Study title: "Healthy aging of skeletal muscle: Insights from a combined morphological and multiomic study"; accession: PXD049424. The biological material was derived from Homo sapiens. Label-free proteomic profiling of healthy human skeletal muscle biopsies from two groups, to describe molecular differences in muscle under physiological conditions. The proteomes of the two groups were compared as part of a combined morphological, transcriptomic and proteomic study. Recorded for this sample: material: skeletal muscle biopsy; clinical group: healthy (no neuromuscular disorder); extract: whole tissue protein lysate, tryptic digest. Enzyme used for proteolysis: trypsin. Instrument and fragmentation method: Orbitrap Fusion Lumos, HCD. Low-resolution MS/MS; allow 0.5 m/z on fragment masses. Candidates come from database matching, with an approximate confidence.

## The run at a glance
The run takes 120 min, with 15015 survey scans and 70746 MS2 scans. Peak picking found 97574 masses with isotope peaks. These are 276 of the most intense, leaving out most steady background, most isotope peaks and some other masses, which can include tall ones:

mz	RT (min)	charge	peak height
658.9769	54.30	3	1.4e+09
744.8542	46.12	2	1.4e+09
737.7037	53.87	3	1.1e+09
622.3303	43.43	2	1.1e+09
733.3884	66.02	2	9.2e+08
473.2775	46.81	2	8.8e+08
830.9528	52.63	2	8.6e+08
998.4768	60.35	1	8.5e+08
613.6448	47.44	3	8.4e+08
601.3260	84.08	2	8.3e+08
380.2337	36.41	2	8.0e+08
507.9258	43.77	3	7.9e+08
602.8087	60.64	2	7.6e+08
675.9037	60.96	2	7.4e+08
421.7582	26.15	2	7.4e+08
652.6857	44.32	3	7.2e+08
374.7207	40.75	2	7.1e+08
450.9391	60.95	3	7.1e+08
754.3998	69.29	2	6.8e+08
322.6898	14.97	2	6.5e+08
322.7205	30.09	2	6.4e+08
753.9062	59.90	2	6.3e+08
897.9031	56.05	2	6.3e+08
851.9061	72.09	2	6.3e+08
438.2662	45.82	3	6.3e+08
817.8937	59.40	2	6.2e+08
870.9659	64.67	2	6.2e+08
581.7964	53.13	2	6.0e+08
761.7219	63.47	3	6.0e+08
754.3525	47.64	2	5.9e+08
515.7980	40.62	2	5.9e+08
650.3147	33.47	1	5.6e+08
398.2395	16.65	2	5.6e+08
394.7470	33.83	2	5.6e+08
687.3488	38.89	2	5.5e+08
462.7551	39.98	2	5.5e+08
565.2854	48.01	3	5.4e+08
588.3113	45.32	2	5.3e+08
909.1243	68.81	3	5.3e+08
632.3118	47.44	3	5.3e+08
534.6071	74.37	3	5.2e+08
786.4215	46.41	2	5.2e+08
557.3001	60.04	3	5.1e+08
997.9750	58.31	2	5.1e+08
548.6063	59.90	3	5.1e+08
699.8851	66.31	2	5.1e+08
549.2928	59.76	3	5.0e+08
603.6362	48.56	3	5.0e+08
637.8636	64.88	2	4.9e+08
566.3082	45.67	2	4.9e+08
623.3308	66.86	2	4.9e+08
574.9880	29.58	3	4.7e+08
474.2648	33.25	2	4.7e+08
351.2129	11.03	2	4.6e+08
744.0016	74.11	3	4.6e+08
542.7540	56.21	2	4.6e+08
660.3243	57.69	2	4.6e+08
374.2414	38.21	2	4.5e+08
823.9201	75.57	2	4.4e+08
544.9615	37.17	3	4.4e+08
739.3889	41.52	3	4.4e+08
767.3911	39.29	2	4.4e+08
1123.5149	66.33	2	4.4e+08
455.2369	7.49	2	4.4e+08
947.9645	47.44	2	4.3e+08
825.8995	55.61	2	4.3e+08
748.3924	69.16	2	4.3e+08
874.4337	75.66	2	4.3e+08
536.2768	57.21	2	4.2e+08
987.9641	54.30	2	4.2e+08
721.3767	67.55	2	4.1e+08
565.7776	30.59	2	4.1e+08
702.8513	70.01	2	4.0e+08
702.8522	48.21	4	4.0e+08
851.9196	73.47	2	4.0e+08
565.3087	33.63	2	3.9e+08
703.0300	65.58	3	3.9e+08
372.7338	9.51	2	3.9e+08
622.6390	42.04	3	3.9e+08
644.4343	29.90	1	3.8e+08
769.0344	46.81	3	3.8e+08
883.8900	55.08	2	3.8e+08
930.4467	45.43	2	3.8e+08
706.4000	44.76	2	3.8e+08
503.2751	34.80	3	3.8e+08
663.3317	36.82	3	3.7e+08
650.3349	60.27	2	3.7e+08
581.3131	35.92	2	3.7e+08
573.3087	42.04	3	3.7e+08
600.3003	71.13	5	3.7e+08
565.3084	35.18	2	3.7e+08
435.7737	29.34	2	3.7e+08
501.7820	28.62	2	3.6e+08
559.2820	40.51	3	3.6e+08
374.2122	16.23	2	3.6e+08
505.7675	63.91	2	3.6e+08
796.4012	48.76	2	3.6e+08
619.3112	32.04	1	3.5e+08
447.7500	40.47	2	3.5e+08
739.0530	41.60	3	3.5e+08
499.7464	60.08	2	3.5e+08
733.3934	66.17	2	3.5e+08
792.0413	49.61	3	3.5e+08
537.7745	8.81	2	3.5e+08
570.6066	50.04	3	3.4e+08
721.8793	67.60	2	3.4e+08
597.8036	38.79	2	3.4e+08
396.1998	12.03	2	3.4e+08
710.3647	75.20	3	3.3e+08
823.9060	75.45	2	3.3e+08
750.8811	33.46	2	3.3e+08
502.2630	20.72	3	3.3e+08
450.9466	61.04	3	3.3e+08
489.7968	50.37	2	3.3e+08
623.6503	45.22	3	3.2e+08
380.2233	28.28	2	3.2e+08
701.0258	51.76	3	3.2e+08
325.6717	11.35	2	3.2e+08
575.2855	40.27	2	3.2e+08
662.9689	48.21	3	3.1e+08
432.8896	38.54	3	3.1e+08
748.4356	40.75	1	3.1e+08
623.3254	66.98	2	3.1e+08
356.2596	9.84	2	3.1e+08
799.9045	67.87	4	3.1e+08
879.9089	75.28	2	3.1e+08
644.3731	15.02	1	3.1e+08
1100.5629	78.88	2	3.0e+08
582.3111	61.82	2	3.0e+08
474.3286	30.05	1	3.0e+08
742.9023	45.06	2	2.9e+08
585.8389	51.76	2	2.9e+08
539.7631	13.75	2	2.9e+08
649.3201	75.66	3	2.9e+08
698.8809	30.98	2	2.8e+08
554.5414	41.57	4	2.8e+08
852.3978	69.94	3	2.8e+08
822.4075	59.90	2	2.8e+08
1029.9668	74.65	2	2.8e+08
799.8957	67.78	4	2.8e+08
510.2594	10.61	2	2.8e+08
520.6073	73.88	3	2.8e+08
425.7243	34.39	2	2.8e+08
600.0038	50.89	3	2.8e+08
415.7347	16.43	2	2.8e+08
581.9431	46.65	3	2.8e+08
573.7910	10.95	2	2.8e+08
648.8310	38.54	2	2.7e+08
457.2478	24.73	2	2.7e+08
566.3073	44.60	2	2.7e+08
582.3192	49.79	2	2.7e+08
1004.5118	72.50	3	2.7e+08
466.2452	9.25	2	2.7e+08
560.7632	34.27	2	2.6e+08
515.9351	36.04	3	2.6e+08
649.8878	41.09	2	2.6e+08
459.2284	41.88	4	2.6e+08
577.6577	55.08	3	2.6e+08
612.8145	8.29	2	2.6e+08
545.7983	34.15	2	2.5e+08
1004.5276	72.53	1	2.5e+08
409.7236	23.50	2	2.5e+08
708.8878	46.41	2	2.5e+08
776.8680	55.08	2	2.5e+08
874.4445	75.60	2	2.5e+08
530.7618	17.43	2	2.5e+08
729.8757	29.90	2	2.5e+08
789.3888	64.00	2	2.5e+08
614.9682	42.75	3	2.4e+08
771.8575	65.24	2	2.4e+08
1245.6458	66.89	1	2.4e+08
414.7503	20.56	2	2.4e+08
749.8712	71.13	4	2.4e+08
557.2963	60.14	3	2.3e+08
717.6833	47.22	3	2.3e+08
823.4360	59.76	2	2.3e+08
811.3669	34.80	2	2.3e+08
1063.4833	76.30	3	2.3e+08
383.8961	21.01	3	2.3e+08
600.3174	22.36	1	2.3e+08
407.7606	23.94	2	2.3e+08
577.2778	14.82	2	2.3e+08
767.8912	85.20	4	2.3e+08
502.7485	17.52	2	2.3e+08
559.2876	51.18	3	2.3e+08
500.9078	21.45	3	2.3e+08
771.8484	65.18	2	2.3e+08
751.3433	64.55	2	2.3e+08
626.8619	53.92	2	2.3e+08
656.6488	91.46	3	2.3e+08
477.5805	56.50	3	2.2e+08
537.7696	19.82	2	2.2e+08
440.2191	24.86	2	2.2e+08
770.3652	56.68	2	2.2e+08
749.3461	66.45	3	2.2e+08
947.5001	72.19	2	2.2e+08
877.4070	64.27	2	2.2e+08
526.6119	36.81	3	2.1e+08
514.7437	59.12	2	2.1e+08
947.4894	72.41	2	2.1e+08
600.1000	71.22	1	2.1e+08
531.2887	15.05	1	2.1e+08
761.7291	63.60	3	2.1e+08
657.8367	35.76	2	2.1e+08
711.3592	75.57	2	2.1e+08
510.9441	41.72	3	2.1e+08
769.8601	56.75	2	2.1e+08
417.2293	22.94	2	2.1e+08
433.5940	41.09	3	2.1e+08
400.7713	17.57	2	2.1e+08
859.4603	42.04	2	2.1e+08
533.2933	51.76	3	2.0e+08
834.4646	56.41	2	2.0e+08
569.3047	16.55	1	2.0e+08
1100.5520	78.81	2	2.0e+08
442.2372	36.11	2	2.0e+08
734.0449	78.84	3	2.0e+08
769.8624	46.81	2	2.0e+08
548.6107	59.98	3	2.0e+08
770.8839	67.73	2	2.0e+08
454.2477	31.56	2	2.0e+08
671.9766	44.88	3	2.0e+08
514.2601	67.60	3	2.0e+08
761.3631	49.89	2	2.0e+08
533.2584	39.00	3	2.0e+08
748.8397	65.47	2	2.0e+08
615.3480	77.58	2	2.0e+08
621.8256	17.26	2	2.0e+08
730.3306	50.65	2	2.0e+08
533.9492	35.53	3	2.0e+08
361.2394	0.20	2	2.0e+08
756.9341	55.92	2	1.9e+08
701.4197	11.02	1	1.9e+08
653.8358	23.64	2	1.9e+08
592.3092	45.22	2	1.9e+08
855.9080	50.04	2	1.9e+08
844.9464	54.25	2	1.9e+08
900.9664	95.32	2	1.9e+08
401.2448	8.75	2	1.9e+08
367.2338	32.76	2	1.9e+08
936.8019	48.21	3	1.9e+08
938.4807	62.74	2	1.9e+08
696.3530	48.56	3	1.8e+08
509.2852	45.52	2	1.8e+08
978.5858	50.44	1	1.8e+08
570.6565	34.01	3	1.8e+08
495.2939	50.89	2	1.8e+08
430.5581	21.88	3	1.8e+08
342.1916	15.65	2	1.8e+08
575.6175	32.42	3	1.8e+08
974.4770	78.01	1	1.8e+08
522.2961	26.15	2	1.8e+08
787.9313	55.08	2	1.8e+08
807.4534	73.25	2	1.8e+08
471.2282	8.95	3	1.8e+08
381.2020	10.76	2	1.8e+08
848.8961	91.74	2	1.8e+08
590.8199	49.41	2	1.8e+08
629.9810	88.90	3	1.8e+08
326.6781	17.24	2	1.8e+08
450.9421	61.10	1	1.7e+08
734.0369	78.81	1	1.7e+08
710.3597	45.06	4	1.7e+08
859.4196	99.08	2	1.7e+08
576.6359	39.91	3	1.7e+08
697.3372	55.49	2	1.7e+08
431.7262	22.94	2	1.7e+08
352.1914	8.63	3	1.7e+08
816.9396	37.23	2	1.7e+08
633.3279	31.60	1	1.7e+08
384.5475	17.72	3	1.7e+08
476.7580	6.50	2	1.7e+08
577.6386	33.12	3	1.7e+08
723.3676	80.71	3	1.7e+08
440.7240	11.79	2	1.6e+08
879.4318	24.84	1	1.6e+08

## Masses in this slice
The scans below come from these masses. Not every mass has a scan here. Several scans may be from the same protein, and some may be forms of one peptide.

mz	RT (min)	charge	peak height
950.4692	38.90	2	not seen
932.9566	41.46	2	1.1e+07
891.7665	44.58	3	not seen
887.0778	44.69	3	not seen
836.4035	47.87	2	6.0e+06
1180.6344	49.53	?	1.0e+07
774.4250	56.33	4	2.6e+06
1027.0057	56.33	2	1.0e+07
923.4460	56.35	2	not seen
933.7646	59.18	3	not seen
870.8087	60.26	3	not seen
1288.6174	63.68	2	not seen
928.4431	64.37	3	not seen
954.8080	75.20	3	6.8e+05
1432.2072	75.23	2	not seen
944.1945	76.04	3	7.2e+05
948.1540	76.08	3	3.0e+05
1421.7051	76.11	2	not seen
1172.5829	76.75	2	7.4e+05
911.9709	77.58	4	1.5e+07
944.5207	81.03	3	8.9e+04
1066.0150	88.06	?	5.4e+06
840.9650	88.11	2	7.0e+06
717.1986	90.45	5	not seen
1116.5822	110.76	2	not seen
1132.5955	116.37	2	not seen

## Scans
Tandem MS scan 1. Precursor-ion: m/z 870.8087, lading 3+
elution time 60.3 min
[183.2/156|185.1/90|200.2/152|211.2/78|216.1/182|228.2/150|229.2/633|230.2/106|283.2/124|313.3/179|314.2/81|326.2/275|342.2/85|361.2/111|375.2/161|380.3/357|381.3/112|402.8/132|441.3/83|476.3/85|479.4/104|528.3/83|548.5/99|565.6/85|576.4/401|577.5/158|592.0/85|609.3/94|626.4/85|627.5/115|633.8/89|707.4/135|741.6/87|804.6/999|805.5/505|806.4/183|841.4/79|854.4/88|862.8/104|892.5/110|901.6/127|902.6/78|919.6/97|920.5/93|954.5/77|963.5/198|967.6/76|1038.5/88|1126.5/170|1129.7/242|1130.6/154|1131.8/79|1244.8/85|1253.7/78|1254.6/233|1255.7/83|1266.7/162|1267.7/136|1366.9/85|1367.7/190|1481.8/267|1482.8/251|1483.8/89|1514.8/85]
Top hit: SKPSKPSEPMLALDPIDPPGKPVPL, very high, 99%
From: Titin (TTN, Q8WZ42)
Annotation:
m/z 229.2: y2 +PL
m/z 707.4: y7
m/z 804.6: y8 +P
m/z 402.8: y8 2+
m/z 919.6: y9 +D
m/z 1129.7: y11 +PI
m/z 565.6: y11 2+
m/z 1244.8: y12 +D
m/z 216.1: b2 +SK
m/z 528.3: b5 +PSK
m/z 841.4: b8 +PSE
m/z 592.0: b11 2+ +PML
m/z 1253.7: b12 +A
m/z 627.5: b12 2+
m/z 1366.9: b13 +L
m/z 1481.8: b14 +D
m/z 741.6: b14 2+
m/z 211.2: y2-H2O
m/z 901.6: y9-H2O
m/z 313.3: b3 or b6 2+
m/z 805.5: y8 13C
m/z 902.6: y9-H2O 13C
m/z 1130.6: y11 13C
m/z 1482.8: b14 13C

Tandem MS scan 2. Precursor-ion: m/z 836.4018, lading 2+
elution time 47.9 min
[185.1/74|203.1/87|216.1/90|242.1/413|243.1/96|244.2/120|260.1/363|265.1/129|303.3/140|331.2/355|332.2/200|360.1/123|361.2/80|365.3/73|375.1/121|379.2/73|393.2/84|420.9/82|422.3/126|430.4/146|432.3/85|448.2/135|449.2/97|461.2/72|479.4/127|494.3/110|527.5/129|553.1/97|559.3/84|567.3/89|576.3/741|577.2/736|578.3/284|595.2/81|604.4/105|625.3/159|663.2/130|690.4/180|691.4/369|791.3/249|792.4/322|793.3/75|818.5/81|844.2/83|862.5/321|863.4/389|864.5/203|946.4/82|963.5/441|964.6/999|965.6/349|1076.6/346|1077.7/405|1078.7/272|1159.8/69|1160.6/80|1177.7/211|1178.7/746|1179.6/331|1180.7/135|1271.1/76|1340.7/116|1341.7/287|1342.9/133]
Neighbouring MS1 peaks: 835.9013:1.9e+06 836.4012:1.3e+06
Top hit: DSGAYTLTATN(+0.98)PGGFAK, high, 90%; DSGAYTLTATNPGGFAK via the M+1 peak, very low, 5%
Either deamidation, or the instrument picked a heavier isotope.
From: Titin (TTN, Q8WZ42)
Annotation (top candidate):
m/z 365.3: y3 +FAK
m/z 422.3: y4 +G
m/z 479.4: y5 +G
m/z 576.3: y6 +P
m/z 691.4: y7 +N(+0.98)
m/z 792.4: y8 +T
m/z 863.4: y9 +A
m/z 432.3: y9 2+
m/z 964.6: y10 +T
m/z 1077.7: y11 +L
m/z 1178.7: y12 +T
m/z 1341.7: y13 +Y
m/z 203.1: b2 +DS
m/z 260.1: b3 +G
m/z 331.2: b4 +A
m/z 494.3: b5 +Y
m/z 595.2: b6 +T
m/z 461.2: y5-H2O
m/z 559.3: y6-NH3
m/z 1160.6: y12-H2O
m/z 185.1: b2-H2O
m/z 242.1: b3-H2O
m/z 690.4: b7-H2O
m/z 791.3: b8-H2O
m/z 963.5: b10-H2O
m/z 303.3: a4
m/z 567.3: a6
m/z 793.3: y8 13C
m/z 864.5: y9 13C
m/z 965.6: y10 13C
m/z 1078.7: y11 13C
m/z 1179.6: y12 13C
m/z 1342.9: y13 13C

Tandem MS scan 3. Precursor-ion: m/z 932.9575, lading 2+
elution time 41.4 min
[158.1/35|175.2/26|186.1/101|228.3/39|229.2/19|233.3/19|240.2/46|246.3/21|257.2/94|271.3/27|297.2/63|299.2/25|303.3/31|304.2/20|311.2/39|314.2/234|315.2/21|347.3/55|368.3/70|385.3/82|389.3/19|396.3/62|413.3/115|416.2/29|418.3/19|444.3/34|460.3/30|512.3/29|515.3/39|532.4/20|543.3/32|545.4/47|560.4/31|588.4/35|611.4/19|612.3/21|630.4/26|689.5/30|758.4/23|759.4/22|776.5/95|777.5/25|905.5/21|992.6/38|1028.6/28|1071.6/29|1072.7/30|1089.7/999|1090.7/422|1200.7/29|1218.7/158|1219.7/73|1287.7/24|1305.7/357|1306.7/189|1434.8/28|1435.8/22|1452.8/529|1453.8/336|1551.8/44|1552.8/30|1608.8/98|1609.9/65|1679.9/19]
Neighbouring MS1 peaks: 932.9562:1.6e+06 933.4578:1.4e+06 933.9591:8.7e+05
Top hit: NAAGVFSEPSESTGAITAR, very high, 99%
From: Titin (TTN, Q8WZ42)
Annotation:
m/z 175.2: y1 +R
m/z 246.3: y2 +A
m/z 347.3: y3 +T
m/z 460.3: y4 +I
m/z 588.4: y6 +GA
m/z 689.5: y7 +T
m/z 905.5: y9 +ES
m/z 992.6: y10 +S
m/z 1089.7: y11 +P
m/z 545.4: y11 2+
m/z 1218.7: y12 +E
m/z 1305.7: y13 +S
m/z 1452.8: y14 +F
m/z 1551.8: y15 +V
m/z 1608.8: y16 +G
m/z 1679.9: y17 +A
m/z 186.1: b2 +NA
m/z 257.2: b3 +A
m/z 314.2: b4 +G
m/z 413.3: b5 +V
m/z 560.4: b6 +F
m/z 228.3: y2-H2O
m/z 444.3: y9-H2O 2+
m/z 1200.7: y12-H2O
m/z 1287.7: y13-H2O
m/z 1434.8: y14-H2O
m/z 240.2: b3-NH3
m/z 297.2: b4-NH3
m/z 396.3: b5-NH3
m/z 543.3: b6-NH3
m/z 630.4: b7-NH3
m/z 385.3: a5
m/z 532.4: a6
m/z 776.5: y8 or b8
m/z 1090.7: y11 13C
m/z 1219.7: y12 13C
m/z 1306.7: y13 13C
m/z 1453.8: y14 13C
m/z 1552.8: y15 13C
m/z 1609.9: y16 13C

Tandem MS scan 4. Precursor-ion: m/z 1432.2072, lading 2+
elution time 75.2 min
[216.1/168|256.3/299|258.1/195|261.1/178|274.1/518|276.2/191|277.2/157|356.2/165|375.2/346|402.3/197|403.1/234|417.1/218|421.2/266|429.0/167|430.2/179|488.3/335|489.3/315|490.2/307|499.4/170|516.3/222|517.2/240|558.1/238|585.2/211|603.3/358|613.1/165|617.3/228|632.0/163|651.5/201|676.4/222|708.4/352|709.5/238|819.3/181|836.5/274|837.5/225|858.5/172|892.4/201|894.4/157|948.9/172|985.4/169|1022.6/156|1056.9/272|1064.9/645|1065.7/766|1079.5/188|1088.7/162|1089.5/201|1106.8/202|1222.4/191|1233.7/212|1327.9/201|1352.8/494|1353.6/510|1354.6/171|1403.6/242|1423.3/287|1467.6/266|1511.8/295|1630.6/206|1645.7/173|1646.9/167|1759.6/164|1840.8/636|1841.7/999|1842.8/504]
Top hit: SSVFLSWSKPIYDGGC(+57.02)EIQGYIVEK via the M+1 peak, very high, 99%
From: Titin (TTN, Q8WZ42)
Annotation:
m/z 276.2: y2 +EK
m/z 375.2: y3 +V
m/z 488.3: y4 +I
m/z 651.5: y5 +Y
m/z 708.4: y6 +G
m/z 836.5: y7 +Q
m/z 1352.8: y12
m/z 1467.6: y13 +D
m/z 1630.6: y14 +Y
m/z 1840.8: y16 +PI
m/z 274.1: b3 +SSV
m/z 421.2: b4 +F
m/z 894.4: b8
m/z 1022.6: b9 +K
m/z 258.1: y2-H2O
m/z 819.3: y7-NH3
m/z 256.3: b3-H2O
m/z 403.1: b4-H2O
m/z 516.3: b5-H2O
m/z 517.2: b5-NH3
m/z 603.3: b6-H2O
m/z 1353.6: y12 13C

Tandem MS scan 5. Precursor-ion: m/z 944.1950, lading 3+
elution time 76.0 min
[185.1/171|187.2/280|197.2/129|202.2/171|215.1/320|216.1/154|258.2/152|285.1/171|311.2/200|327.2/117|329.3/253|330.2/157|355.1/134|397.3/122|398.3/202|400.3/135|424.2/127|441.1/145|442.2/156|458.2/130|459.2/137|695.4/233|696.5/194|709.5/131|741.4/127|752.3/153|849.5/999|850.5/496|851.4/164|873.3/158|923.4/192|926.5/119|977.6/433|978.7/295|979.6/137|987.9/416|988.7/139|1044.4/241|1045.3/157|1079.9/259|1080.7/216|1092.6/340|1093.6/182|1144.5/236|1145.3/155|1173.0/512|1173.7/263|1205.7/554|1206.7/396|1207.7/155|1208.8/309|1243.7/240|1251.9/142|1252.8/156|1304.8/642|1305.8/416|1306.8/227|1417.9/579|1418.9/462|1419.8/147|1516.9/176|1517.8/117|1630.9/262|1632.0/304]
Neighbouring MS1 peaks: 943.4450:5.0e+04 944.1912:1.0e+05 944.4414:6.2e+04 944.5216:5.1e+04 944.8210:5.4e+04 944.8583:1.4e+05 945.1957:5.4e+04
Top hit: LTNSAGEAIETLNVIVLDKPGPPTGPVK, very high, 99%
From: Titin (TTN, Q8WZ42)
Annotation:
m/z 400.3: y4
m/z 695.4: y7 +PPT
m/z 752.3: y8 +G
m/z 849.5: y9 +P
m/z 977.6: y10 +K
m/z 1092.6: y11 +D
m/z 1205.7: y12 +L
m/z 1304.8: y13 +V
m/z 1417.9: y14 +I
m/z 709.5: y14 2+
m/z 1516.9: y15 +V
m/z 1630.9: y16 +N
m/z 923.4: y18 2+ +TL
m/z 987.9: y19 2+ +E
m/z 1044.4: y20 2+ +I
m/z 1079.9: y21 2+ +A
m/z 1144.5: y22 2+ +E
m/z 1173.0: y23 2+ +G
m/z 1251.9: y25 2+ +SA
m/z 215.1: b2 +LT
m/z 329.3: b3 +N
m/z 197.2: b2-H2O
m/z 311.2: b3-H2O
m/z 398.3: b4-H2O
m/z 187.2: a2
m/z 850.5: y9 13C
m/z 978.7: y10 13C
m/z 1093.6: y11 13C
m/z 1206.7: y12 13C
m/z 1305.8: y13 13C
m/z 1418.9: y14 13C
m/z 1517.8: y15 13C
m/z 1632.0: y16 13C

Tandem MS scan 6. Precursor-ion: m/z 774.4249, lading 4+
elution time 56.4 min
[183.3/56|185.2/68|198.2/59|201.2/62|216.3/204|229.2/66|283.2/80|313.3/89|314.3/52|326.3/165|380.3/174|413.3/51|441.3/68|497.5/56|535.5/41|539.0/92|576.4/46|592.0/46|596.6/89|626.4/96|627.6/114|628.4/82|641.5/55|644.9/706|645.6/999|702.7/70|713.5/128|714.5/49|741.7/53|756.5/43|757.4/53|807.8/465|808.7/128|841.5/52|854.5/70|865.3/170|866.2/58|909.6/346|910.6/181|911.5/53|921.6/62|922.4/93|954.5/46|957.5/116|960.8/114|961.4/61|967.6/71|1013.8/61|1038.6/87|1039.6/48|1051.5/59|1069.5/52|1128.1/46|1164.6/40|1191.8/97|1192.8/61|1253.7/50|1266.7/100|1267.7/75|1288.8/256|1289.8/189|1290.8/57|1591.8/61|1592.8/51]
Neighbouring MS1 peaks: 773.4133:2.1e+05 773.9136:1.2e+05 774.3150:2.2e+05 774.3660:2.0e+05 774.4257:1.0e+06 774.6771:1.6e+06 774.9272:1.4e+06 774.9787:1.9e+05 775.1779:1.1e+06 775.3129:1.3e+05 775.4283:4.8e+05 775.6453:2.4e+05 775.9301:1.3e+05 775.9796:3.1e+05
Relative to scan 1, the neutral mass is about 484.27 Da heavier. Recurring here: that scan's b2, b8, b11 2+, b12, b12 2+ and b14 2+. Moved by the same mass, divided by the ion's charge: that scan's y2 to 713.5 (y6 here), y7 to 1191.8 (y11 here), y8 to 1288.8 (y12 here), y8 2+ to 644.9 (y12 2+ here), y11 2+ to 807.8 (y15 2+ here).
Top hit: SKPSKPSEPMLALDPIDPPGKPVPLNITR, high, 90%
From: Titin (TTN, Q8WZ42)
Annotation:
m/z 713.5: y6
m/z 909.6: y8 +PV
m/z 1191.8: y11 +PGK
m/z 596.6: y11 2+
m/z 1288.8: y12 +P
m/z 644.9: y12 2+
m/z 702.7: y13 2+ +D
m/z 807.8: y15 2+ +PI
m/z 865.3: y16 2+ +D
m/z 957.5: y18 2+ +AL
m/z 1013.8: y19 2+ +L
m/z 960.8: y27 3+
m/z 216.3: b2 +SK
m/z 313.3: b3 +P
m/z 841.5: b8
m/z 1069.5: b10 +PM
m/z 535.5: b10 2+
m/z 592.0: b11 2+ +L
m/z 1253.7: b12 +A
m/z 627.6: b12 2+
m/z 741.7: b14 2+ +LD
m/z 198.2: b2-H2O
m/z 1051.5: b10-H2O
m/z 1164.6: b11-H2O
m/z 539.0: y15 3+ or y10-H2O 2+
m/z 714.5: y6 13C
m/z 910.6: y8 13C
m/z 1192.8: y11 13C
m/z 1289.8: y12 13C

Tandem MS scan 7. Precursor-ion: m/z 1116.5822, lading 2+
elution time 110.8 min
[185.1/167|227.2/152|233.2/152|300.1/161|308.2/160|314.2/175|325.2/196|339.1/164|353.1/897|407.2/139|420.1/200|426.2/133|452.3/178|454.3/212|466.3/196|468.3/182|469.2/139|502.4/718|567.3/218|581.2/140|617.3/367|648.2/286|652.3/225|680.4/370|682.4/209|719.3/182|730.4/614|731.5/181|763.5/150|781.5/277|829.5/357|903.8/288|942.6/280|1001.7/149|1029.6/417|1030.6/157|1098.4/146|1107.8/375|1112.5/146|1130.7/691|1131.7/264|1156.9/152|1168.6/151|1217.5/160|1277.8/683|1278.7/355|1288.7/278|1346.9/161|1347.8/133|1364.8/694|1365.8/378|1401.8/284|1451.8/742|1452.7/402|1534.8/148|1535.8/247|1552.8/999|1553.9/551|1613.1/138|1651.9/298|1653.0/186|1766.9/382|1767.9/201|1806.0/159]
Top hit: D(-18.01)AAIIDVTSSFTSLVLDNVNR, high, 85%; other, very low, 15%
From: Titin (TTN, Q8WZ42)
Annotation:
m/z 502.4: y4
m/z 617.3: y5 +D
m/z 730.4: y6 +L
m/z 829.5: y7 +V
m/z 942.6: y8 +L
m/z 1029.6: y9 +S
m/z 1130.7: y10 +T
m/z 1277.8: y11 +F
m/z 1364.8: y12 +S
m/z 1451.8: y13 +S
m/z 1552.8: y14 +T
m/z 1651.9: y15 +V
m/z 1766.9: y16 +D
m/z 353.1: b4
m/z 466.3: b5 +I
m/z 680.4: b7 +DV
m/z 781.5: b8 +T
m/z 1534.8: y14-H2O
m/z 1535.8: y14-NH3
m/z 763.5: b8-H2O
m/z 325.2: a4
m/z 652.3: a7
m/z 1107.8: precursor-H2O 2+
m/z 731.5: y6 13C
m/z 1030.6: y9 13C
m/z 1131.7: y10 13C
m/z 1278.7: y11 13C
m/z 1365.8: y12 13C
m/z 1452.7: y13 13C
m/z 1553.9: y14 13C
m/z 1653.0: y15 13C
m/z 1767.9: y16 13C

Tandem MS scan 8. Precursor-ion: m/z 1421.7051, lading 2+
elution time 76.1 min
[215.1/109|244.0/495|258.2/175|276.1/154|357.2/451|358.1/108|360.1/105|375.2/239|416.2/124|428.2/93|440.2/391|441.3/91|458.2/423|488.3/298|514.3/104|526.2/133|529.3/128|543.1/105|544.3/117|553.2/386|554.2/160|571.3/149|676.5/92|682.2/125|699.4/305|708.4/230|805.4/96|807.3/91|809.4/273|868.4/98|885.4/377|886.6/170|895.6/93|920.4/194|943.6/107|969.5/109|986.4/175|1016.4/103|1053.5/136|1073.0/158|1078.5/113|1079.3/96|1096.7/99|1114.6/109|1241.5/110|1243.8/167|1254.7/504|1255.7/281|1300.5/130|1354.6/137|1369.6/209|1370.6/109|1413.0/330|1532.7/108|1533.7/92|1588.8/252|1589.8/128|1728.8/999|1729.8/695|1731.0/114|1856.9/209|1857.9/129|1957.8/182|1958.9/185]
Top hit: NEITLQWTKPVYDGGSMITGYIVEK, high, 90%
From: Titin (TTN, Q8WZ42)
Annotation:
m/z 276.1: y2 +EK
m/z 375.2: y3 +V
m/z 488.3: y4 +I
m/z 708.4: y6 +GY
m/z 809.4: y7 +T
m/z 1053.5: y9 +MI
m/z 1254.7: y12 +GGS
m/z 1369.6: y13 +D
m/z 1532.7: y14 +Y
m/z 1728.8: y16 +PV
m/z 1856.9: y17 +K
m/z 1957.8: y18 +T
m/z 1243.8: y22 2+
m/z 1300.5: y23 2+ +I
m/z 244.0: b2 +NE
m/z 357.2: b3 +I
m/z 458.2: b4 +T
m/z 571.3: b5 +L
m/z 699.4: b6 +Q
m/z 885.4: b7 +W
m/z 986.4: b8 +T
m/z 1114.6: b9 +K
m/z 1588.8: b13
m/z 895.6: b16 2+ +GGS
m/z 258.2: y2-H2O
m/z 676.5: y13-H2O 2+
m/z 440.2: b4-H2O
m/z 553.2: b5-H2O
m/z 682.2: b6-NH3
m/z 868.4: b7-NH3
m/z 969.5: b8-NH3
m/z 1096.7: b20 2+ or b9-H2O
m/z 1413.0: precursor-H2O 2+
m/z 886.6: b7 13C
m/z 1255.7: y12 13C
m/z 1370.6: y13 13C
m/z 1533.7: y14 13C
m/z 1589.8: b13 13C
m/z 1729.8: y16 13C
m/z 1857.9: y17 13C
m/z 1958.9: y18 13C

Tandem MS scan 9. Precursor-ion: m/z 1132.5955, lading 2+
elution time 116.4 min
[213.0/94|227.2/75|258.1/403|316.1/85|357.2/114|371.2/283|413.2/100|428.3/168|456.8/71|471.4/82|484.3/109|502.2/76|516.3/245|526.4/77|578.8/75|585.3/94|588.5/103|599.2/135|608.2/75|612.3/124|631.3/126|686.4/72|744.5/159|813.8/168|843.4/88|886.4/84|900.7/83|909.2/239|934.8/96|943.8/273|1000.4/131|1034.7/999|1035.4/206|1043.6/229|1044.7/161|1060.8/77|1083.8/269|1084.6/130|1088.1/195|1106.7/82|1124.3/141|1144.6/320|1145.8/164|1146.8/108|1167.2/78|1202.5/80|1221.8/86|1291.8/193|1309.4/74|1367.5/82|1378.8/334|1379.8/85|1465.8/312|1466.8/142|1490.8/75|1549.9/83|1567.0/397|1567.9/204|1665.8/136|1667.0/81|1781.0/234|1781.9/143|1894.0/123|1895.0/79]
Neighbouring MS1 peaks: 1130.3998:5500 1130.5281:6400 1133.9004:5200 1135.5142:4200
Top hit: DAAIIDVTSSFTSLVLDNVNR(+14.02), low, 50%; DAAIIDVTSSFTSLVLD(+14.02)NVNR, very low, 35%; other, very low, 15%
The fragments leave the site open.
From: Titin (TTN, Q8WZ42)
Annotation (top candidate):
m/z 516.3: y4
m/z 631.3: y5 +D
m/z 744.5: y6 +L
m/z 843.4: y7 +V
m/z 1043.6: y9 +SL
m/z 1144.6: y10 +T
m/z 1291.8: y11 +F
m/z 1378.8: y12 +S
m/z 1465.8: y13 +S
m/z 1567.0: y14 +T
m/z 1665.8: y15 +V
m/z 1781.0: y16 +D
m/z 1894.0: y17 +I
m/z 258.1: b3 +DAA
m/z 371.2: b4 +I
m/z 484.3: b5 +I
m/z 886.4: b9
m/z 1221.8: b12 +SFT
m/z 1549.9: y14-NH3
m/z 1044.7: y9 13C
m/z 1145.8: y10 13C
m/z 1379.8: y12 13C
m/z 1466.8: y13 13C
m/z 1567.9: y14 13C
m/z 1667.0: y15 13C
m/z 1781.9: y16 13C
m/z 1895.0: y17 13C

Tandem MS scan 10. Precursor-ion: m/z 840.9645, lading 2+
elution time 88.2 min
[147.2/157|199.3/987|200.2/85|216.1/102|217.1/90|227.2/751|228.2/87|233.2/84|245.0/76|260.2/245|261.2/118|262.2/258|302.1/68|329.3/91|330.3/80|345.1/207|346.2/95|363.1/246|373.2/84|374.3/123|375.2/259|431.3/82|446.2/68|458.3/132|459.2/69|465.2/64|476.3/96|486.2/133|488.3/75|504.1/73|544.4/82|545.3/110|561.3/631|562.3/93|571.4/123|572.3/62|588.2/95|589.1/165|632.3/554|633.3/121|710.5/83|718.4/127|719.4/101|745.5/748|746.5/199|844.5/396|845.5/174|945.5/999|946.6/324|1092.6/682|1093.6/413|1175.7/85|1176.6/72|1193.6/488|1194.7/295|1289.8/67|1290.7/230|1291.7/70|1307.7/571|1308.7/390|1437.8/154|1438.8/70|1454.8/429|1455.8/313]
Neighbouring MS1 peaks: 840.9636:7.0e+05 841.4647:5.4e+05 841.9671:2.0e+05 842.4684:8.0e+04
Top hit: LLFNTFTVLAGEDLK, very high, 99%
From: Titin (TTN, Q8WZ42)
Annotation:
m/z 147.2: y1 +K
m/z 260.2: y2 +L
m/z 375.2: y3 +D
m/z 504.1: y4 +E
m/z 561.3: y5 +G
m/z 632.3: y6 +A
m/z 745.5: y7 +L
m/z 373.2: y7 2+
m/z 844.5: y8 +V
m/z 945.5: y9 +T
m/z 1092.6: y10 +F
m/z 1193.6: y11 +T
m/z 1307.7: y12 +N
m/z 1454.8: y13 +F
m/z 227.2: b2 +LL
m/z 374.3: b3 +F
m/z 488.3: b4 +N
m/z 486.2: y4-H2O
m/z 1175.7: y11-H2O
m/z 1290.7: y12-NH3
m/z 1437.8: y13-NH3
m/z 571.4: b5-H2O
m/z 718.4: b6-H2O
m/z 199.3: a2
m/z 562.3: y5 13C
m/z 633.3: y6 13C
m/z 746.5: y7 13C
m/z 845.5: y8 13C
m/z 946.6: y9 13C
m/z 1093.6: y10 13C
m/z 1194.7: y11 13C
m/z 1291.7: y12-NH3 13C
m/z 1308.7: y12 13C
m/z 1438.8: y13-NH3 13C
m/z 1455.8: y13 13C

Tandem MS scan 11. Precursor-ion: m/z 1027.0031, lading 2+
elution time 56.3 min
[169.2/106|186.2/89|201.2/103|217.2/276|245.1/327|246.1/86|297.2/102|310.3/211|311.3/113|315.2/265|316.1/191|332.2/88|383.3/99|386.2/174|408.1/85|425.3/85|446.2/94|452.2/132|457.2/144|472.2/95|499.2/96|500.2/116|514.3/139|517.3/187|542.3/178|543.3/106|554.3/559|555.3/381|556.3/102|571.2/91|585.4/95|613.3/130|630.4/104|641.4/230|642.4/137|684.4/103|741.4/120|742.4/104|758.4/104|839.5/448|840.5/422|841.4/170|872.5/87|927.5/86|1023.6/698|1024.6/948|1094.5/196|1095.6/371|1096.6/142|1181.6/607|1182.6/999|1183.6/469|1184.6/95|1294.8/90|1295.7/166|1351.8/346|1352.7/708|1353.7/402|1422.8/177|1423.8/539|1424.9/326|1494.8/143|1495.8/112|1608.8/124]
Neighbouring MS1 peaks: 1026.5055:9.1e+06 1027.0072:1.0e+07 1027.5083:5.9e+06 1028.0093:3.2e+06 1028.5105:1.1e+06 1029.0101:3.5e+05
Top hit: no confident match

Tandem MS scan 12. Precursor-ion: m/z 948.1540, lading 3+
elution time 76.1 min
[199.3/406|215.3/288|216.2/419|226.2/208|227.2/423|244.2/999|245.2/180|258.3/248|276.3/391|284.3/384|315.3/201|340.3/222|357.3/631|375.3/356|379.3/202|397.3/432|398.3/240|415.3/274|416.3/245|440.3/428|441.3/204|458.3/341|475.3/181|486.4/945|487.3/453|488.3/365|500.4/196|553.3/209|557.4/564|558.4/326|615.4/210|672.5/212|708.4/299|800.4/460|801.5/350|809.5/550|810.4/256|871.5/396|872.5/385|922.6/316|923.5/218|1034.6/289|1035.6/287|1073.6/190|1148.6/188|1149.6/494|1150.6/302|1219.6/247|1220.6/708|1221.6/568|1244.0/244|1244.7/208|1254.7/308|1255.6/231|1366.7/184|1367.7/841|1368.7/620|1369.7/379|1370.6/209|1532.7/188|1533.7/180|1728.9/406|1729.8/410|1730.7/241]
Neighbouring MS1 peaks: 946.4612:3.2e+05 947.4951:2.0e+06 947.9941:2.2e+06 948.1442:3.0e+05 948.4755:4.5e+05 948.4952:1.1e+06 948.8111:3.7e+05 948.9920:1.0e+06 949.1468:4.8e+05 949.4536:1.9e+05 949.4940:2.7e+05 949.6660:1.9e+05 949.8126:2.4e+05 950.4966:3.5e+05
Same neutral mass as scan 8, in a different charge state and at about the same time. Shared peaks include scan 8's y3, y4, y6, y7, y12, y14, y16 and y22 2+.
Top hit: NEITLQWTKPVYDGGSMITGYIVEK, very high, 99%
From: Titin (TTN, Q8WZ42)
Annotation:
m/z 276.3: y2 +EK
m/z 375.3: y3 +V
m/z 488.3: y4 +I
m/z 708.4: y6 +GY
m/z 809.5: y7 +T
m/z 922.6: y8 +I
m/z 1254.7: y12
m/z 1532.7: y14 +YD
m/z 1728.9: y16 +PV
m/z 1244.0: y22 2+
m/z 244.2: b2 +NE
m/z 357.3: b3 +I
m/z 458.3: b4 +T
m/z 258.3: y2-H2O
m/z 440.3: b4-H2O
m/z 553.3: b5-H2O
m/z 216.2: a2
m/z 810.4: y7 13C
m/z 923.5: y8 13C
m/z 1255.6: y12 13C
m/z 1533.7: y14 13C
m/z 1729.8: y16 13C

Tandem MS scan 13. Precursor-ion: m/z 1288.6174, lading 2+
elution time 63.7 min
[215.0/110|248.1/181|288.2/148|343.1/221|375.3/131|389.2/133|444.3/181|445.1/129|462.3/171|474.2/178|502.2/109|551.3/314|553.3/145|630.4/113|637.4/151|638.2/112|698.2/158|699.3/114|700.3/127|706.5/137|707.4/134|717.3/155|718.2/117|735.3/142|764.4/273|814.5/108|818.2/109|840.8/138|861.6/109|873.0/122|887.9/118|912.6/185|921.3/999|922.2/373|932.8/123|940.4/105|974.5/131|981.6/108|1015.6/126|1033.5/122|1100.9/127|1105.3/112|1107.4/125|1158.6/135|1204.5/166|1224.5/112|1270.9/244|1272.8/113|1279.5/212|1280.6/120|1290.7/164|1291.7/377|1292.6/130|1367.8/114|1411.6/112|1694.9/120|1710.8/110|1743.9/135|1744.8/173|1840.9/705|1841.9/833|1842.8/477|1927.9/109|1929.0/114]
Top hit: C(+57.02)SLTWSPPLQDGGSDISHYVVEK via the M+1 peak, very high, 98%
From: Titin (TTN, Q8WZ42)
Annotation:
m/z 375.3: y3 +VEK
m/z 474.2: y4 +V
m/z 637.4: y5 +Y
m/z 861.6: y7 +SH
m/z 974.5: y8 +I
m/z 1290.7: y12
m/z 1743.9: y16
m/z 1840.9: y17 +P
m/z 921.3: y17 2+
m/z 1927.9: y18 +S
m/z 248.1: b2 +C(+57.02)S
m/z 462.3: b4 +LT
m/z 735.3: b6 +WS
m/z 1158.6: y10-H2O
m/z 343.1: b3-H2O
m/z 444.3: b4-H2O
m/z 630.4: b5-H2O
m/z 717.3: b6-H2O
m/z 814.5: b7-H2O
m/z 1744.8: y16 13C
m/z 1841.9: y17 13C
m/z 1929.0: y18 13C

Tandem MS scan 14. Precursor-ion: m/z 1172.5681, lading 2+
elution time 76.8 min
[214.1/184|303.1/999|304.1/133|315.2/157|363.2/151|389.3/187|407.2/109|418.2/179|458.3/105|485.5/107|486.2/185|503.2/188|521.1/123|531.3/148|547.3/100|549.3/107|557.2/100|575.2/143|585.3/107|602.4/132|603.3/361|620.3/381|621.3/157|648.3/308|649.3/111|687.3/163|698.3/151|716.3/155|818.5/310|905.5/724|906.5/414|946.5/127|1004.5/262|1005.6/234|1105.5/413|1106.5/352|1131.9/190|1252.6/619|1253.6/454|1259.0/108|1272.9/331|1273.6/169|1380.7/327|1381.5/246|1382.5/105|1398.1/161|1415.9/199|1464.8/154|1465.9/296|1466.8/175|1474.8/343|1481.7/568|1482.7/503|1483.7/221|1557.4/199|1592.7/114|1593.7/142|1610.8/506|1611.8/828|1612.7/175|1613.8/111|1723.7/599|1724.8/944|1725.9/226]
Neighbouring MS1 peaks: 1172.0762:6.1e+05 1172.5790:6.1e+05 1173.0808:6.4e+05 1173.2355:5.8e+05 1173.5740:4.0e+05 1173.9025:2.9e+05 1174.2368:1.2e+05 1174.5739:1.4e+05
Top hit: ASFTNVIETQ(+0.98)FTVSGLTEDQR, low, 50%; ASFTNVIETQFTVSGLTEDQR via the M+1 peak, very low, 30%; other, very low, 20%
Either deamidation, or the instrument picked a heavier isotope.
From: Titin (TTN, Q8WZ42), if the peptide is right
Annotation (top candidate):
m/z 303.1: y2 +QR
m/z 418.2: y3 +D
m/z 547.3: y4 +E
m/z 648.3: y5 +T
m/z 818.5: y7 +GL
m/z 905.5: y8 +S
m/z 1004.5: y9 +V
m/z 1105.5: y10 +T
m/z 1252.6: y11 +F
m/z 1482.7: y13 +TQ(+0.98)
m/z 1611.8: y14 +E
m/z 1724.8: y15 +I
m/z 407.2: b4
m/z 521.1: b5 +N
m/z 620.3: b6 +V
m/z 1464.8: y13-H2O
m/z 1593.7: y14-H2O
m/z 389.3: b4-H2O
m/z 503.2: b5-H2O
m/z 602.4: b6-H2O
m/z 603.3: b6-NH3
m/z 716.3: b7-NH3
m/z 946.5: b9-NH3
m/z 621.3: b6 13C
m/z 649.3: y5 13C
m/z 906.5: y8 13C
m/z 1106.5: y10 13C
m/z 1253.6: y11 13C
m/z 1483.7: y13 13C
m/z 1612.7: y14 13C
m/z 1725.9: y15 13C

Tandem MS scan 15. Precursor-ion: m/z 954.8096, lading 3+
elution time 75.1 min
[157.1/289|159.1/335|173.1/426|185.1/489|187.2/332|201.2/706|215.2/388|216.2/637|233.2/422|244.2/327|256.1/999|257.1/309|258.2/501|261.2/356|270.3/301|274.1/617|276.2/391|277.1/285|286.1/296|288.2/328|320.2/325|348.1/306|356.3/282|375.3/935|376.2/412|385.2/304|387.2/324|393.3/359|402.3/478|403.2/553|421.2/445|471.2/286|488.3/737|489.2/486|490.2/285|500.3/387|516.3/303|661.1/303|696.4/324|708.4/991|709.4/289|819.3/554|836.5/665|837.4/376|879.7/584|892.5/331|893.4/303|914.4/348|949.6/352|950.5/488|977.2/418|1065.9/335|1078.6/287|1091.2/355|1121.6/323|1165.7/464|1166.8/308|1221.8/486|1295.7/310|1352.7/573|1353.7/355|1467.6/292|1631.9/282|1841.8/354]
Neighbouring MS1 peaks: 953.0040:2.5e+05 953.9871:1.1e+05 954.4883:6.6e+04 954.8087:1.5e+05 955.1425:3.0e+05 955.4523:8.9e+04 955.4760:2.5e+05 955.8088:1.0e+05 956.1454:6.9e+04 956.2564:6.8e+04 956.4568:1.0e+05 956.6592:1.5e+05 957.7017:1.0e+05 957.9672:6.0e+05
Top hit: SSVFLSWSKPIYDGGC(+57.02)EIQGYIVEK, very high, 99%
From: Titin (TTN, Q8WZ42)
Annotation:
m/z 276.2: y2 +EK
m/z 375.3: y3 +V
m/z 488.3: y4 +I
m/z 708.4: y6 +GY
m/z 836.5: y7 +Q
m/z 949.6: y8 +I
m/z 1078.6: y9 +E
m/z 1295.7: y11 +GC(+57.02)
m/z 1352.7: y12 +G
m/z 1467.6: y13 +D
m/z 1121.6: y19 2+
m/z 1221.8: y21 2+ +LS
m/z 274.1: b3 +SSV
m/z 421.2: b4 +F
m/z 471.2: y4-NH3
m/z 157.1: b2-H2O
m/z 256.1: b3-H2O
m/z 403.2: b4-H2O
m/z 516.3: b5-H2O
m/z 159.1: imm(W)
m/z 709.4: y6 13C
m/z 837.4: y7 13C
m/z 1353.7: y12 13C

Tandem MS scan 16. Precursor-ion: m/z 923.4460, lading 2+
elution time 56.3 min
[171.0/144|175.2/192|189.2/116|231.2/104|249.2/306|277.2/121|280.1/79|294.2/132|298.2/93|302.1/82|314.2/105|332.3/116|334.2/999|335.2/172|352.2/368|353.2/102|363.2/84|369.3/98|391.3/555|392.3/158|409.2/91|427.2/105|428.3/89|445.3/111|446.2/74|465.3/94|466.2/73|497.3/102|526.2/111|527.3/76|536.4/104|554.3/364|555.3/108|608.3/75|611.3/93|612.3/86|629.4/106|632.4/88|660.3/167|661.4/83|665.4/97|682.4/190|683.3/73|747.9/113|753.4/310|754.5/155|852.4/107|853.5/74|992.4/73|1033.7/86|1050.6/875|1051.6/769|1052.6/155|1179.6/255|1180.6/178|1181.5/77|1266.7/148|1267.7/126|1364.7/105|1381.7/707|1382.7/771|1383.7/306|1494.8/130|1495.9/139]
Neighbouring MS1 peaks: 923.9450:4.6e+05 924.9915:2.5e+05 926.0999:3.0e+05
Top hit: STYLNSEPTVAQ(+0.98)YPFK, high, 85%; other, very low, 15%
From: Titin (TTN, Q8WZ42)
Annotation:
m/z 294.2: y2 +FK
m/z 391.3: y3 +P
m/z 554.3: y4 +Y
m/z 754.5: y6 +AQ(+0.98)
m/z 853.5: y7 +V
m/z 1051.6: y9 +PT
m/z 526.2: y9 2+
m/z 1267.7: y11 +SE
m/z 1381.7: y12 +N
m/z 1494.8: y13 +L
m/z 747.9: y13 2+
m/z 189.2: b2 +ST
m/z 352.2: b3 +Y
m/z 465.3: b4 +L
m/z 277.2: y2-NH3
m/z 536.4: y4-H2O
m/z 665.4: y5-H2O
m/z 1364.7: y12-NH3
m/z 682.4: y12-H2O 2+
m/z 171.0: b2-H2O
m/z 334.2: b3-H2O
m/z 353.2: b3 13C
m/z 392.3: y3 13C
m/z 555.3: y4 13C
m/z 1052.6: y9 13C
m/z 1495.9: y13 13C

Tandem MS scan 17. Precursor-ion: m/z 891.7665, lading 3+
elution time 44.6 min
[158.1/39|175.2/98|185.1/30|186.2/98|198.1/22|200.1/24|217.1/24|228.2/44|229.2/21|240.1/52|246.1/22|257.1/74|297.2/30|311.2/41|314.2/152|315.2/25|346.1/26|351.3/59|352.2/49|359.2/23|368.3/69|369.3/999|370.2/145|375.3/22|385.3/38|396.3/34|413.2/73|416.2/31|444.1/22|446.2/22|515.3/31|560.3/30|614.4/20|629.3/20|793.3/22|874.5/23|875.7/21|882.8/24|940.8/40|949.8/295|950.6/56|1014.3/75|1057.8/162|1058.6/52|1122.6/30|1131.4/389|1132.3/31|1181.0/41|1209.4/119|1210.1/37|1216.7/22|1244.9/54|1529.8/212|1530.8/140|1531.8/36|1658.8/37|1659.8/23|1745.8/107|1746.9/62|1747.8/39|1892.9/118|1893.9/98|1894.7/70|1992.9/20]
Relative to scan 3, the neutral mass is about 808.38 Da heavier. Recurring here: scan 3's b2, b3, b4, b5, b6 and y1. Shifted by that mass, divided by the ion's charge: that scan's y11 2+ to 949.8 (y18 2+ here).
Top hit: NAAGVFSEPSESTGAITARDEVDPPR, high, 90%
From: Titin (TTN, Q8WZ42)
Annotation:
m/z 175.2: y1 +R
m/z 369.3: y3 +PP
m/z 185.1: y3 2+
m/z 949.8: y18 2+
m/z 1057.8: y20 2+ +SE
m/z 1131.4: y21 2+ +F
m/z 1209.4: y23 2+ +GV
m/z 1244.9: y24 2+ +A
m/z 186.2: b2 +NA
m/z 257.1: b3 +A
m/z 314.2: b4 +G
m/z 413.2: b5 +V
m/z 560.3: b6 +F
m/z 351.3: y3-H2O
m/z 240.1: b3-NH3
m/z 297.2: b4-NH3
m/z 396.3: b5-NH3
m/z 629.3: b7-H2O
m/z 385.3: a5
m/z 370.2: y3 13C

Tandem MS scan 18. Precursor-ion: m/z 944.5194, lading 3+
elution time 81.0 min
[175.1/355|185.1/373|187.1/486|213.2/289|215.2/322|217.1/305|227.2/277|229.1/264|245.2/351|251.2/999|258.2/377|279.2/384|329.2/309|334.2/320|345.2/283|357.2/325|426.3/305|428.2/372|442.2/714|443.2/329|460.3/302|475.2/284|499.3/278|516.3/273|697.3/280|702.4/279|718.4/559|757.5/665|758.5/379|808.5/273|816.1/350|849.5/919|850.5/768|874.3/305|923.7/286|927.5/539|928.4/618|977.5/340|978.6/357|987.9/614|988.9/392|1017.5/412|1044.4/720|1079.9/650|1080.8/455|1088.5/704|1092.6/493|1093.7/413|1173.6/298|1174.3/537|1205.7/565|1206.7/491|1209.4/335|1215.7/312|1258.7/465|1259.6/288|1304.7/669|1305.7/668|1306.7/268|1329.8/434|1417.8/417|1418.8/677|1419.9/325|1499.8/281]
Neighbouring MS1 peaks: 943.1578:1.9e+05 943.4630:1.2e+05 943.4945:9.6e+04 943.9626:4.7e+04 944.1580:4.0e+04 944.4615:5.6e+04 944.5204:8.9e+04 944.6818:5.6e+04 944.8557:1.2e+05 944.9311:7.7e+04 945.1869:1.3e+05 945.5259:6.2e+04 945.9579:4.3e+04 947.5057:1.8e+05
Relative to scan 5, the neutral mass is about 0.97 Da heavier. The peaks in common include scan 5's y11, y12, y13, y14, y18 2+, y19 2+, y20 2+ and y21 2+.
Top hit: LTNSAGEAIETLN(+0.98)VIVLDKPGPPTGPVK, moderate, 75%; other, very low, 25%
From: Titin (TTN, Q8WZ42), if the peptide is right
Annotation:
m/z 849.5: y9
m/z 977.5: y10 +K
m/z 1092.6: y11 +D
m/z 1205.7: y12 +L
m/z 1304.7: y13 +V
m/z 1417.8: y14 +I
m/z 923.7: y18 2+
m/z 987.9: y19 2+ +E
m/z 1044.4: y20 2+ +I
m/z 1079.9: y21 2+ +A
m/z 1173.6: y23 2+ +GE
m/z 215.2: b2 +LT
m/z 329.2: b3 +N
m/z 928.4: b18 2+
m/z 229.1: y2-NH3
m/z 187.1: a2
m/z 516.3: a6
m/z 1499.8: a15 or y15-NH3
m/z 1093.7: y11 13C
m/z 1206.7: y12 13C
m/z 1305.7: y13 13C

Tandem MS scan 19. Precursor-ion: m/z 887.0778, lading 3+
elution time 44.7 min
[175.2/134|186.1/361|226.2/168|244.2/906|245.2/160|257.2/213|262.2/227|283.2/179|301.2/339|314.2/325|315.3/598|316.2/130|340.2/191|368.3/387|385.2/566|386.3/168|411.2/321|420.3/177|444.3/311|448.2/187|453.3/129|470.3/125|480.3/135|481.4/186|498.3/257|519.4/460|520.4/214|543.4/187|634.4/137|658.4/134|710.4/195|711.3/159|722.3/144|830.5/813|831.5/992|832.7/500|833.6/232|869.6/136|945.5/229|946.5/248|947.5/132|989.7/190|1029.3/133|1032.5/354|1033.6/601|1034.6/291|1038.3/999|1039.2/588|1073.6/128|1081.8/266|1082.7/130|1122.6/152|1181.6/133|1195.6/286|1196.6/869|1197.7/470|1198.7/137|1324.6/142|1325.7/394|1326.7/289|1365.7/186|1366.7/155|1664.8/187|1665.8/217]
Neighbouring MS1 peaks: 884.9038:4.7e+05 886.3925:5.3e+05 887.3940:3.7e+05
Top hit: NAAGAISPPSEPSDAITC(+47.98)RDDVEAPK, moderate, 75%; other, very low, 25%
From: Titin (TTN, Q8WZ42), if the peptide is right
Annotation:
m/z 244.2: y2 +PK
m/z 315.3: y3 +A
m/z 444.3: y4 +E
m/z 543.4: y5 +V
m/z 658.4: y6 +D
m/z 1181.6: y10
m/z 1664.8: y15
m/z 989.7: y18 2+ +PSE
m/z 1038.3: y19 2+ +P
m/z 1081.8: y20 2+ +S
m/z 186.1: b2 +NA
m/z 257.2: b3 +A
m/z 314.2: b4 +G
m/z 385.2: b5 +A
m/z 498.3: b6 +I
m/z 226.2: y2-H2O
m/z 480.3: b6-H2O
m/z 481.4: b6-NH3
m/z 470.3: a6
m/z 1365.7: y12 or b15
m/z 386.3: b5 13C
m/z 1665.8: y15 13C

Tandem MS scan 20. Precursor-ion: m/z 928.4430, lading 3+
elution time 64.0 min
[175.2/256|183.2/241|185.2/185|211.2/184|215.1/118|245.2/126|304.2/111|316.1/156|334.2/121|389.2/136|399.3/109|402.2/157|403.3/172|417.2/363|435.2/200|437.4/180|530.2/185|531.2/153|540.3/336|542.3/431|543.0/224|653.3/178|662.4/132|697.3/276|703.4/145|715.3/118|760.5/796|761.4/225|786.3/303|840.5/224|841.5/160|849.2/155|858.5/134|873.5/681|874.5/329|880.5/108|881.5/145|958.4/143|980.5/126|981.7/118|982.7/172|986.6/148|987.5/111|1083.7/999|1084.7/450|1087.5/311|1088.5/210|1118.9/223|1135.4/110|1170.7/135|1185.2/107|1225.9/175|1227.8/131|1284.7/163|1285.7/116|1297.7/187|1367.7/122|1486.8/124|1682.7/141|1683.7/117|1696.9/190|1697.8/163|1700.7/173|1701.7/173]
Top hit: DSMTISWHEPLSDGGSPILGYHVER, very high, 99%
From: Titin (TTN, Q8WZ42)
Annotation:
m/z 175.2: y1 +R
m/z 304.2: y2 +E
m/z 403.3: y3 +V
m/z 540.3: y4 +H
m/z 703.4: y5 +Y
m/z 760.5: y6 +G
m/z 873.5: y7 +L
m/z 437.4: y7 2+
m/z 986.6: y8 +I
m/z 1083.7: y9 +P
m/z 542.3: y9 2+
m/z 1170.7: y10 +S
m/z 1227.8: y11 +G
m/z 1284.7: y12 +G
m/z 1486.8: y14 +SD
m/z 1696.9: y16 +PL
m/z 849.2: y16 2+
m/z 1118.9: y20 2+
m/z 1225.9: y22 2+ +TI
m/z 334.2: b3 +DSM
m/z 435.2: b4 +T
m/z 958.4: b8
m/z 1087.5: b9 +E
m/z 1297.7: b11 +PL
m/z 1700.7: b16
m/z 316.1: b3-H2O
m/z 417.2: b4-H2O
m/z 530.2: b5-H2O
m/z 1682.7: b16-H2O
m/z 761.4: y6 13C
m/z 874.5: y7 13C
m/z 987.5: y8 13C
m/z 1084.7: y9 13C
m/z 1088.5: b9 13C
m/z 1285.7: y12 13C
m/z 1683.7: b16-H2O 13C
m/z 1697.8: y16 13C
m/z 1701.7: b16 13C

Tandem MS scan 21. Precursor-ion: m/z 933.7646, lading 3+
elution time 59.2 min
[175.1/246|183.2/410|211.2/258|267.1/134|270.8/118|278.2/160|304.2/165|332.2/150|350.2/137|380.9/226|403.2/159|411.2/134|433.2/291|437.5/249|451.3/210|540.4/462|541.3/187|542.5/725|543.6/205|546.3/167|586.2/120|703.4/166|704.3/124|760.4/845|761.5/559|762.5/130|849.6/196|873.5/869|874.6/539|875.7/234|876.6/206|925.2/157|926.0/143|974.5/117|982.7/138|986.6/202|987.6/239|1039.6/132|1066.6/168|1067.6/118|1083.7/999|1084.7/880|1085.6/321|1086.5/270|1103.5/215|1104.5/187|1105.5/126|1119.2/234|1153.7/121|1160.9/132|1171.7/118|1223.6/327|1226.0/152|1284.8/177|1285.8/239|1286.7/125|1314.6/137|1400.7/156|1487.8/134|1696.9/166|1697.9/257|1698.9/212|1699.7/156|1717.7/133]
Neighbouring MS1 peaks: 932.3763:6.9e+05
Relative to scan 20, this peptide measures about 15.96 Da heavier. The peaks in common include scan 20's y7, y7 2+, y8, y9, y9 2+, y12, y16 and y22 2+. Shifted by that mass: scan 20's b3 to 350.2, b4 to 451.3, b8 to 974.5, b9 to 1103.5.
Top hit: DSM(+15.99)TISWHEPLSDGGSPILGYHVER, high, 90%
From: Titin (TTN, Q8WZ42)
Annotation:
m/z 175.1: y1 +R
m/z 304.2: y2 +E
m/z 403.2: y3 +V
m/z 540.4: y4 +H
m/z 270.8: y4 2+
m/z 703.4: y5 +Y
m/z 760.4: y6 +G
m/z 380.9: y6 2+
m/z 873.5: y7 +L
m/z 437.5: y7 2+
m/z 986.6: y8 +I
m/z 1083.7: y9 +P
m/z 542.5: y9 2+
m/z 1284.8: y12 +GGS
m/z 1696.9: y16
m/z 1226.0: y22 2+
m/z 350.2: b3 +DSM(+15.99)
m/z 451.3: b4 +T
m/z 974.5: b8
m/z 1103.5: b9 +E
m/z 1400.7: b12 +PLS
m/z 1153.7: y10-NH3
m/z 332.2: b3-H2O
m/z 433.2: b4-H2O
m/z 546.3: b5-H2O
m/z 541.3: y4 13C
m/z 874.6: y7 13C
m/z 1104.5: b9 13C

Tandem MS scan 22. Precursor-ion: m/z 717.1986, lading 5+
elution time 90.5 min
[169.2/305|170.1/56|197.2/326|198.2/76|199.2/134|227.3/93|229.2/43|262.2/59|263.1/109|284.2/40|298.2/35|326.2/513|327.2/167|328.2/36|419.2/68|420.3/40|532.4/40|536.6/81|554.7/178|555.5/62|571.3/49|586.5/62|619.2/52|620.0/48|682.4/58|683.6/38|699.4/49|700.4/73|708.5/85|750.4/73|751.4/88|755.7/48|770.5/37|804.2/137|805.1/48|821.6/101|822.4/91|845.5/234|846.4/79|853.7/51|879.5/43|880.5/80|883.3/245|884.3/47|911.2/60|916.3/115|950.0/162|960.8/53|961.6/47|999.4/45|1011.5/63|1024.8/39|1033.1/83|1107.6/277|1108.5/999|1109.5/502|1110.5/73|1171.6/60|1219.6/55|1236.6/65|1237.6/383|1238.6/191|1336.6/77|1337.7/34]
Top hit: LLFNTFTVLAGEDLKVDVPFIGRPTPAVTWHK, high, 90%
From: Titin (TTN, Q8WZ42)
Annotation:
m/z 284.2: y2 +HK
m/z 755.7: y13 2+
m/z 804.2: y14 2+ +P
m/z 853.7: y15 2+ +V
m/z 911.2: y16 2+ +D
m/z 960.8: y17 2+ +V
m/z 1024.8: y18 2+ +K
m/z 845.5: y23 3+
m/z 227.3: b2 +LL
m/z 199.2: a2
m/z 708.5: a6
m/z 821.6: y22 3+ or y7-NH3

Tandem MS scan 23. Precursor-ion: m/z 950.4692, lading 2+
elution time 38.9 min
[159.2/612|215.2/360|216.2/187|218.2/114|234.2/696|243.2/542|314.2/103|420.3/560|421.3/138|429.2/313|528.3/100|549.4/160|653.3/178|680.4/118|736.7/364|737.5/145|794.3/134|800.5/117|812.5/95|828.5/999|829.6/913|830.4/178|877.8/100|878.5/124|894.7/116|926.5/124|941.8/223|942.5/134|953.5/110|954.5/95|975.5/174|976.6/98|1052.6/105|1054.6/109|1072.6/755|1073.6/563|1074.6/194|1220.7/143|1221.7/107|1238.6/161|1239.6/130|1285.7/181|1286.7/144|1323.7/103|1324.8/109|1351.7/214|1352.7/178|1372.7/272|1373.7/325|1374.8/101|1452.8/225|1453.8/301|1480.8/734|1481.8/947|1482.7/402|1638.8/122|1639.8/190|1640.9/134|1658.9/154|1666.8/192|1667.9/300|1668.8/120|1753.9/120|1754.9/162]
Top hit: LEADVSGRPPPTMEWSK, very high, 99%
From: Titin (TTN, Q8WZ42)
Annotation:
m/z 234.2: y2 +SK
m/z 420.3: y3 +W
m/z 549.4: y4 +E
m/z 680.4: y5 +M
m/z 878.5: y7 +PT
m/z 975.5: y8 +P
m/z 1072.6: y9 +P
m/z 1285.7: y11 +GR
m/z 1372.7: y12 +S
m/z 736.7: y13 2+ +V
m/z 794.3: y14 2+ +D
m/z 243.2: b2 +LE
m/z 314.2: b3 +A
m/z 429.2: b4 +D
m/z 528.3: b5 +V
m/z 828.5: b8 +SGR
m/z 1220.7: b12
m/z 1351.7: b13 +M
m/z 1480.8: b14 +E
m/z 1666.8: b15 +W
m/z 1753.9: b16 +S
m/z 1054.6: y9-H2O
m/z 1639.8: y15-H2O
m/z 215.2: a2
m/z 1323.7: a13
m/z 1452.8: a14
m/z 1638.8: a15
m/z 941.8: precursor-H2O 2+
m/z 159.2: imm(W)
m/z 421.3: y3 13C
m/z 976.6: y8 13C
m/z 1073.6: y9 13C
m/z 1221.7: b12 13C
m/z 1286.7: y11 13C
m/z 1352.7: b13 13C
m/z 1754.9: b16 13C

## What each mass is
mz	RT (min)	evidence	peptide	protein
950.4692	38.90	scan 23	LEADVSGRPPPTMEWSK	TTN
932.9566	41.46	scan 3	NAAGVFSEPSESTGAITAR	TTN
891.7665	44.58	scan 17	NAAGVFSEPSESTGAITARDEVDPPR	TTN
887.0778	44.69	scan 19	NAAGAISPPSEPSDAITC(+47.98)RDDVEAPK (uncertain)	TTN, if the peptide is right
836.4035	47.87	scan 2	DSGAYTLTATN(+0.98)PGGFAK	TTN
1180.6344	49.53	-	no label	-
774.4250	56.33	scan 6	SKPSKPSEPMLALDPIDPPGKPVPLNITR	TTN
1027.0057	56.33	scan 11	no label	-
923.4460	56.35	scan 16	STYLNSEPTVAQ(+0.98)YPFK	TTN
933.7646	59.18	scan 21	DSM(+15.99)TISWHEPLSDGGSPILGYHVER	TTN
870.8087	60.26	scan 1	SKPSKPSEPMLALDPIDPPGKPVPL	TTN
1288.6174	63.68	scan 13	C(+57.02)SLTWSPPLQDGGSDISHYVVEK via the M+1 peak	TTN
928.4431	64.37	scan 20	DSMTISWHEPLSDGGSPILGYHVER	TTN
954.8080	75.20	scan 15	SSVFLSWSKPIYDGGC(+57.02)EIQGYIVEK	TTN
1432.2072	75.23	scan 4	SSVFLSWSKPIYDGGC(+57.02)EIQGYIVEK via the M+1 peak	TTN
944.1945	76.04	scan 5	LTNSAGEAIETLNVIVLDKPGPPTGPVK	TTN
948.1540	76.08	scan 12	NEITLQWTKPVYDGGSMITGYIVEK	TTN
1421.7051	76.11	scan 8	NEITLQWTKPVYDGGSMITGYIVEK	TTN
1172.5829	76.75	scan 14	ASFTNVIETQ(+0.98)FTVSGLTEDQR (only a guess)	TTN, if the peptide is right
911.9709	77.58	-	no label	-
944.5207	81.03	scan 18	LTNSAGEAIETLN(+0.98)VIVLDKPGPPTGPVK (uncertain)	TTN, if the peptide is right
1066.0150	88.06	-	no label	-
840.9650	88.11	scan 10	LLFNTFTVLAGEDLK	TTN
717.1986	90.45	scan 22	LLFNTFTVLAGEDLKVDVPFIGRPTPAVTWHK	TTN
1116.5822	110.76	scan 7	D(-18.01)AAIIDVTSSFTSLVLDNVNR	TTN
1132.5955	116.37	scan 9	DAAIIDVTSSFTSLVLDNVNR(+14.02) (site uncertain)	TTN

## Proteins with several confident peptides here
- Scans 1, 2, 3, 4, 5, 6, 7, 8, 9, 10, 12, 13, 15, 16, 17, 20, 21, 22 and 23: 15 peptides of Titin (TTN, Q8WZ42). These scans cover residues 22200-22224, 22269-22297, 22408-22424, 22455-22471, 23079-23110, 23149-23176, 23251-23266, 23444-23469, 23779-23803, 23912-23932, 24462-24486 and 24663-24685 of its 34350 residues. Scans 14, 18 and 19 may belong here too.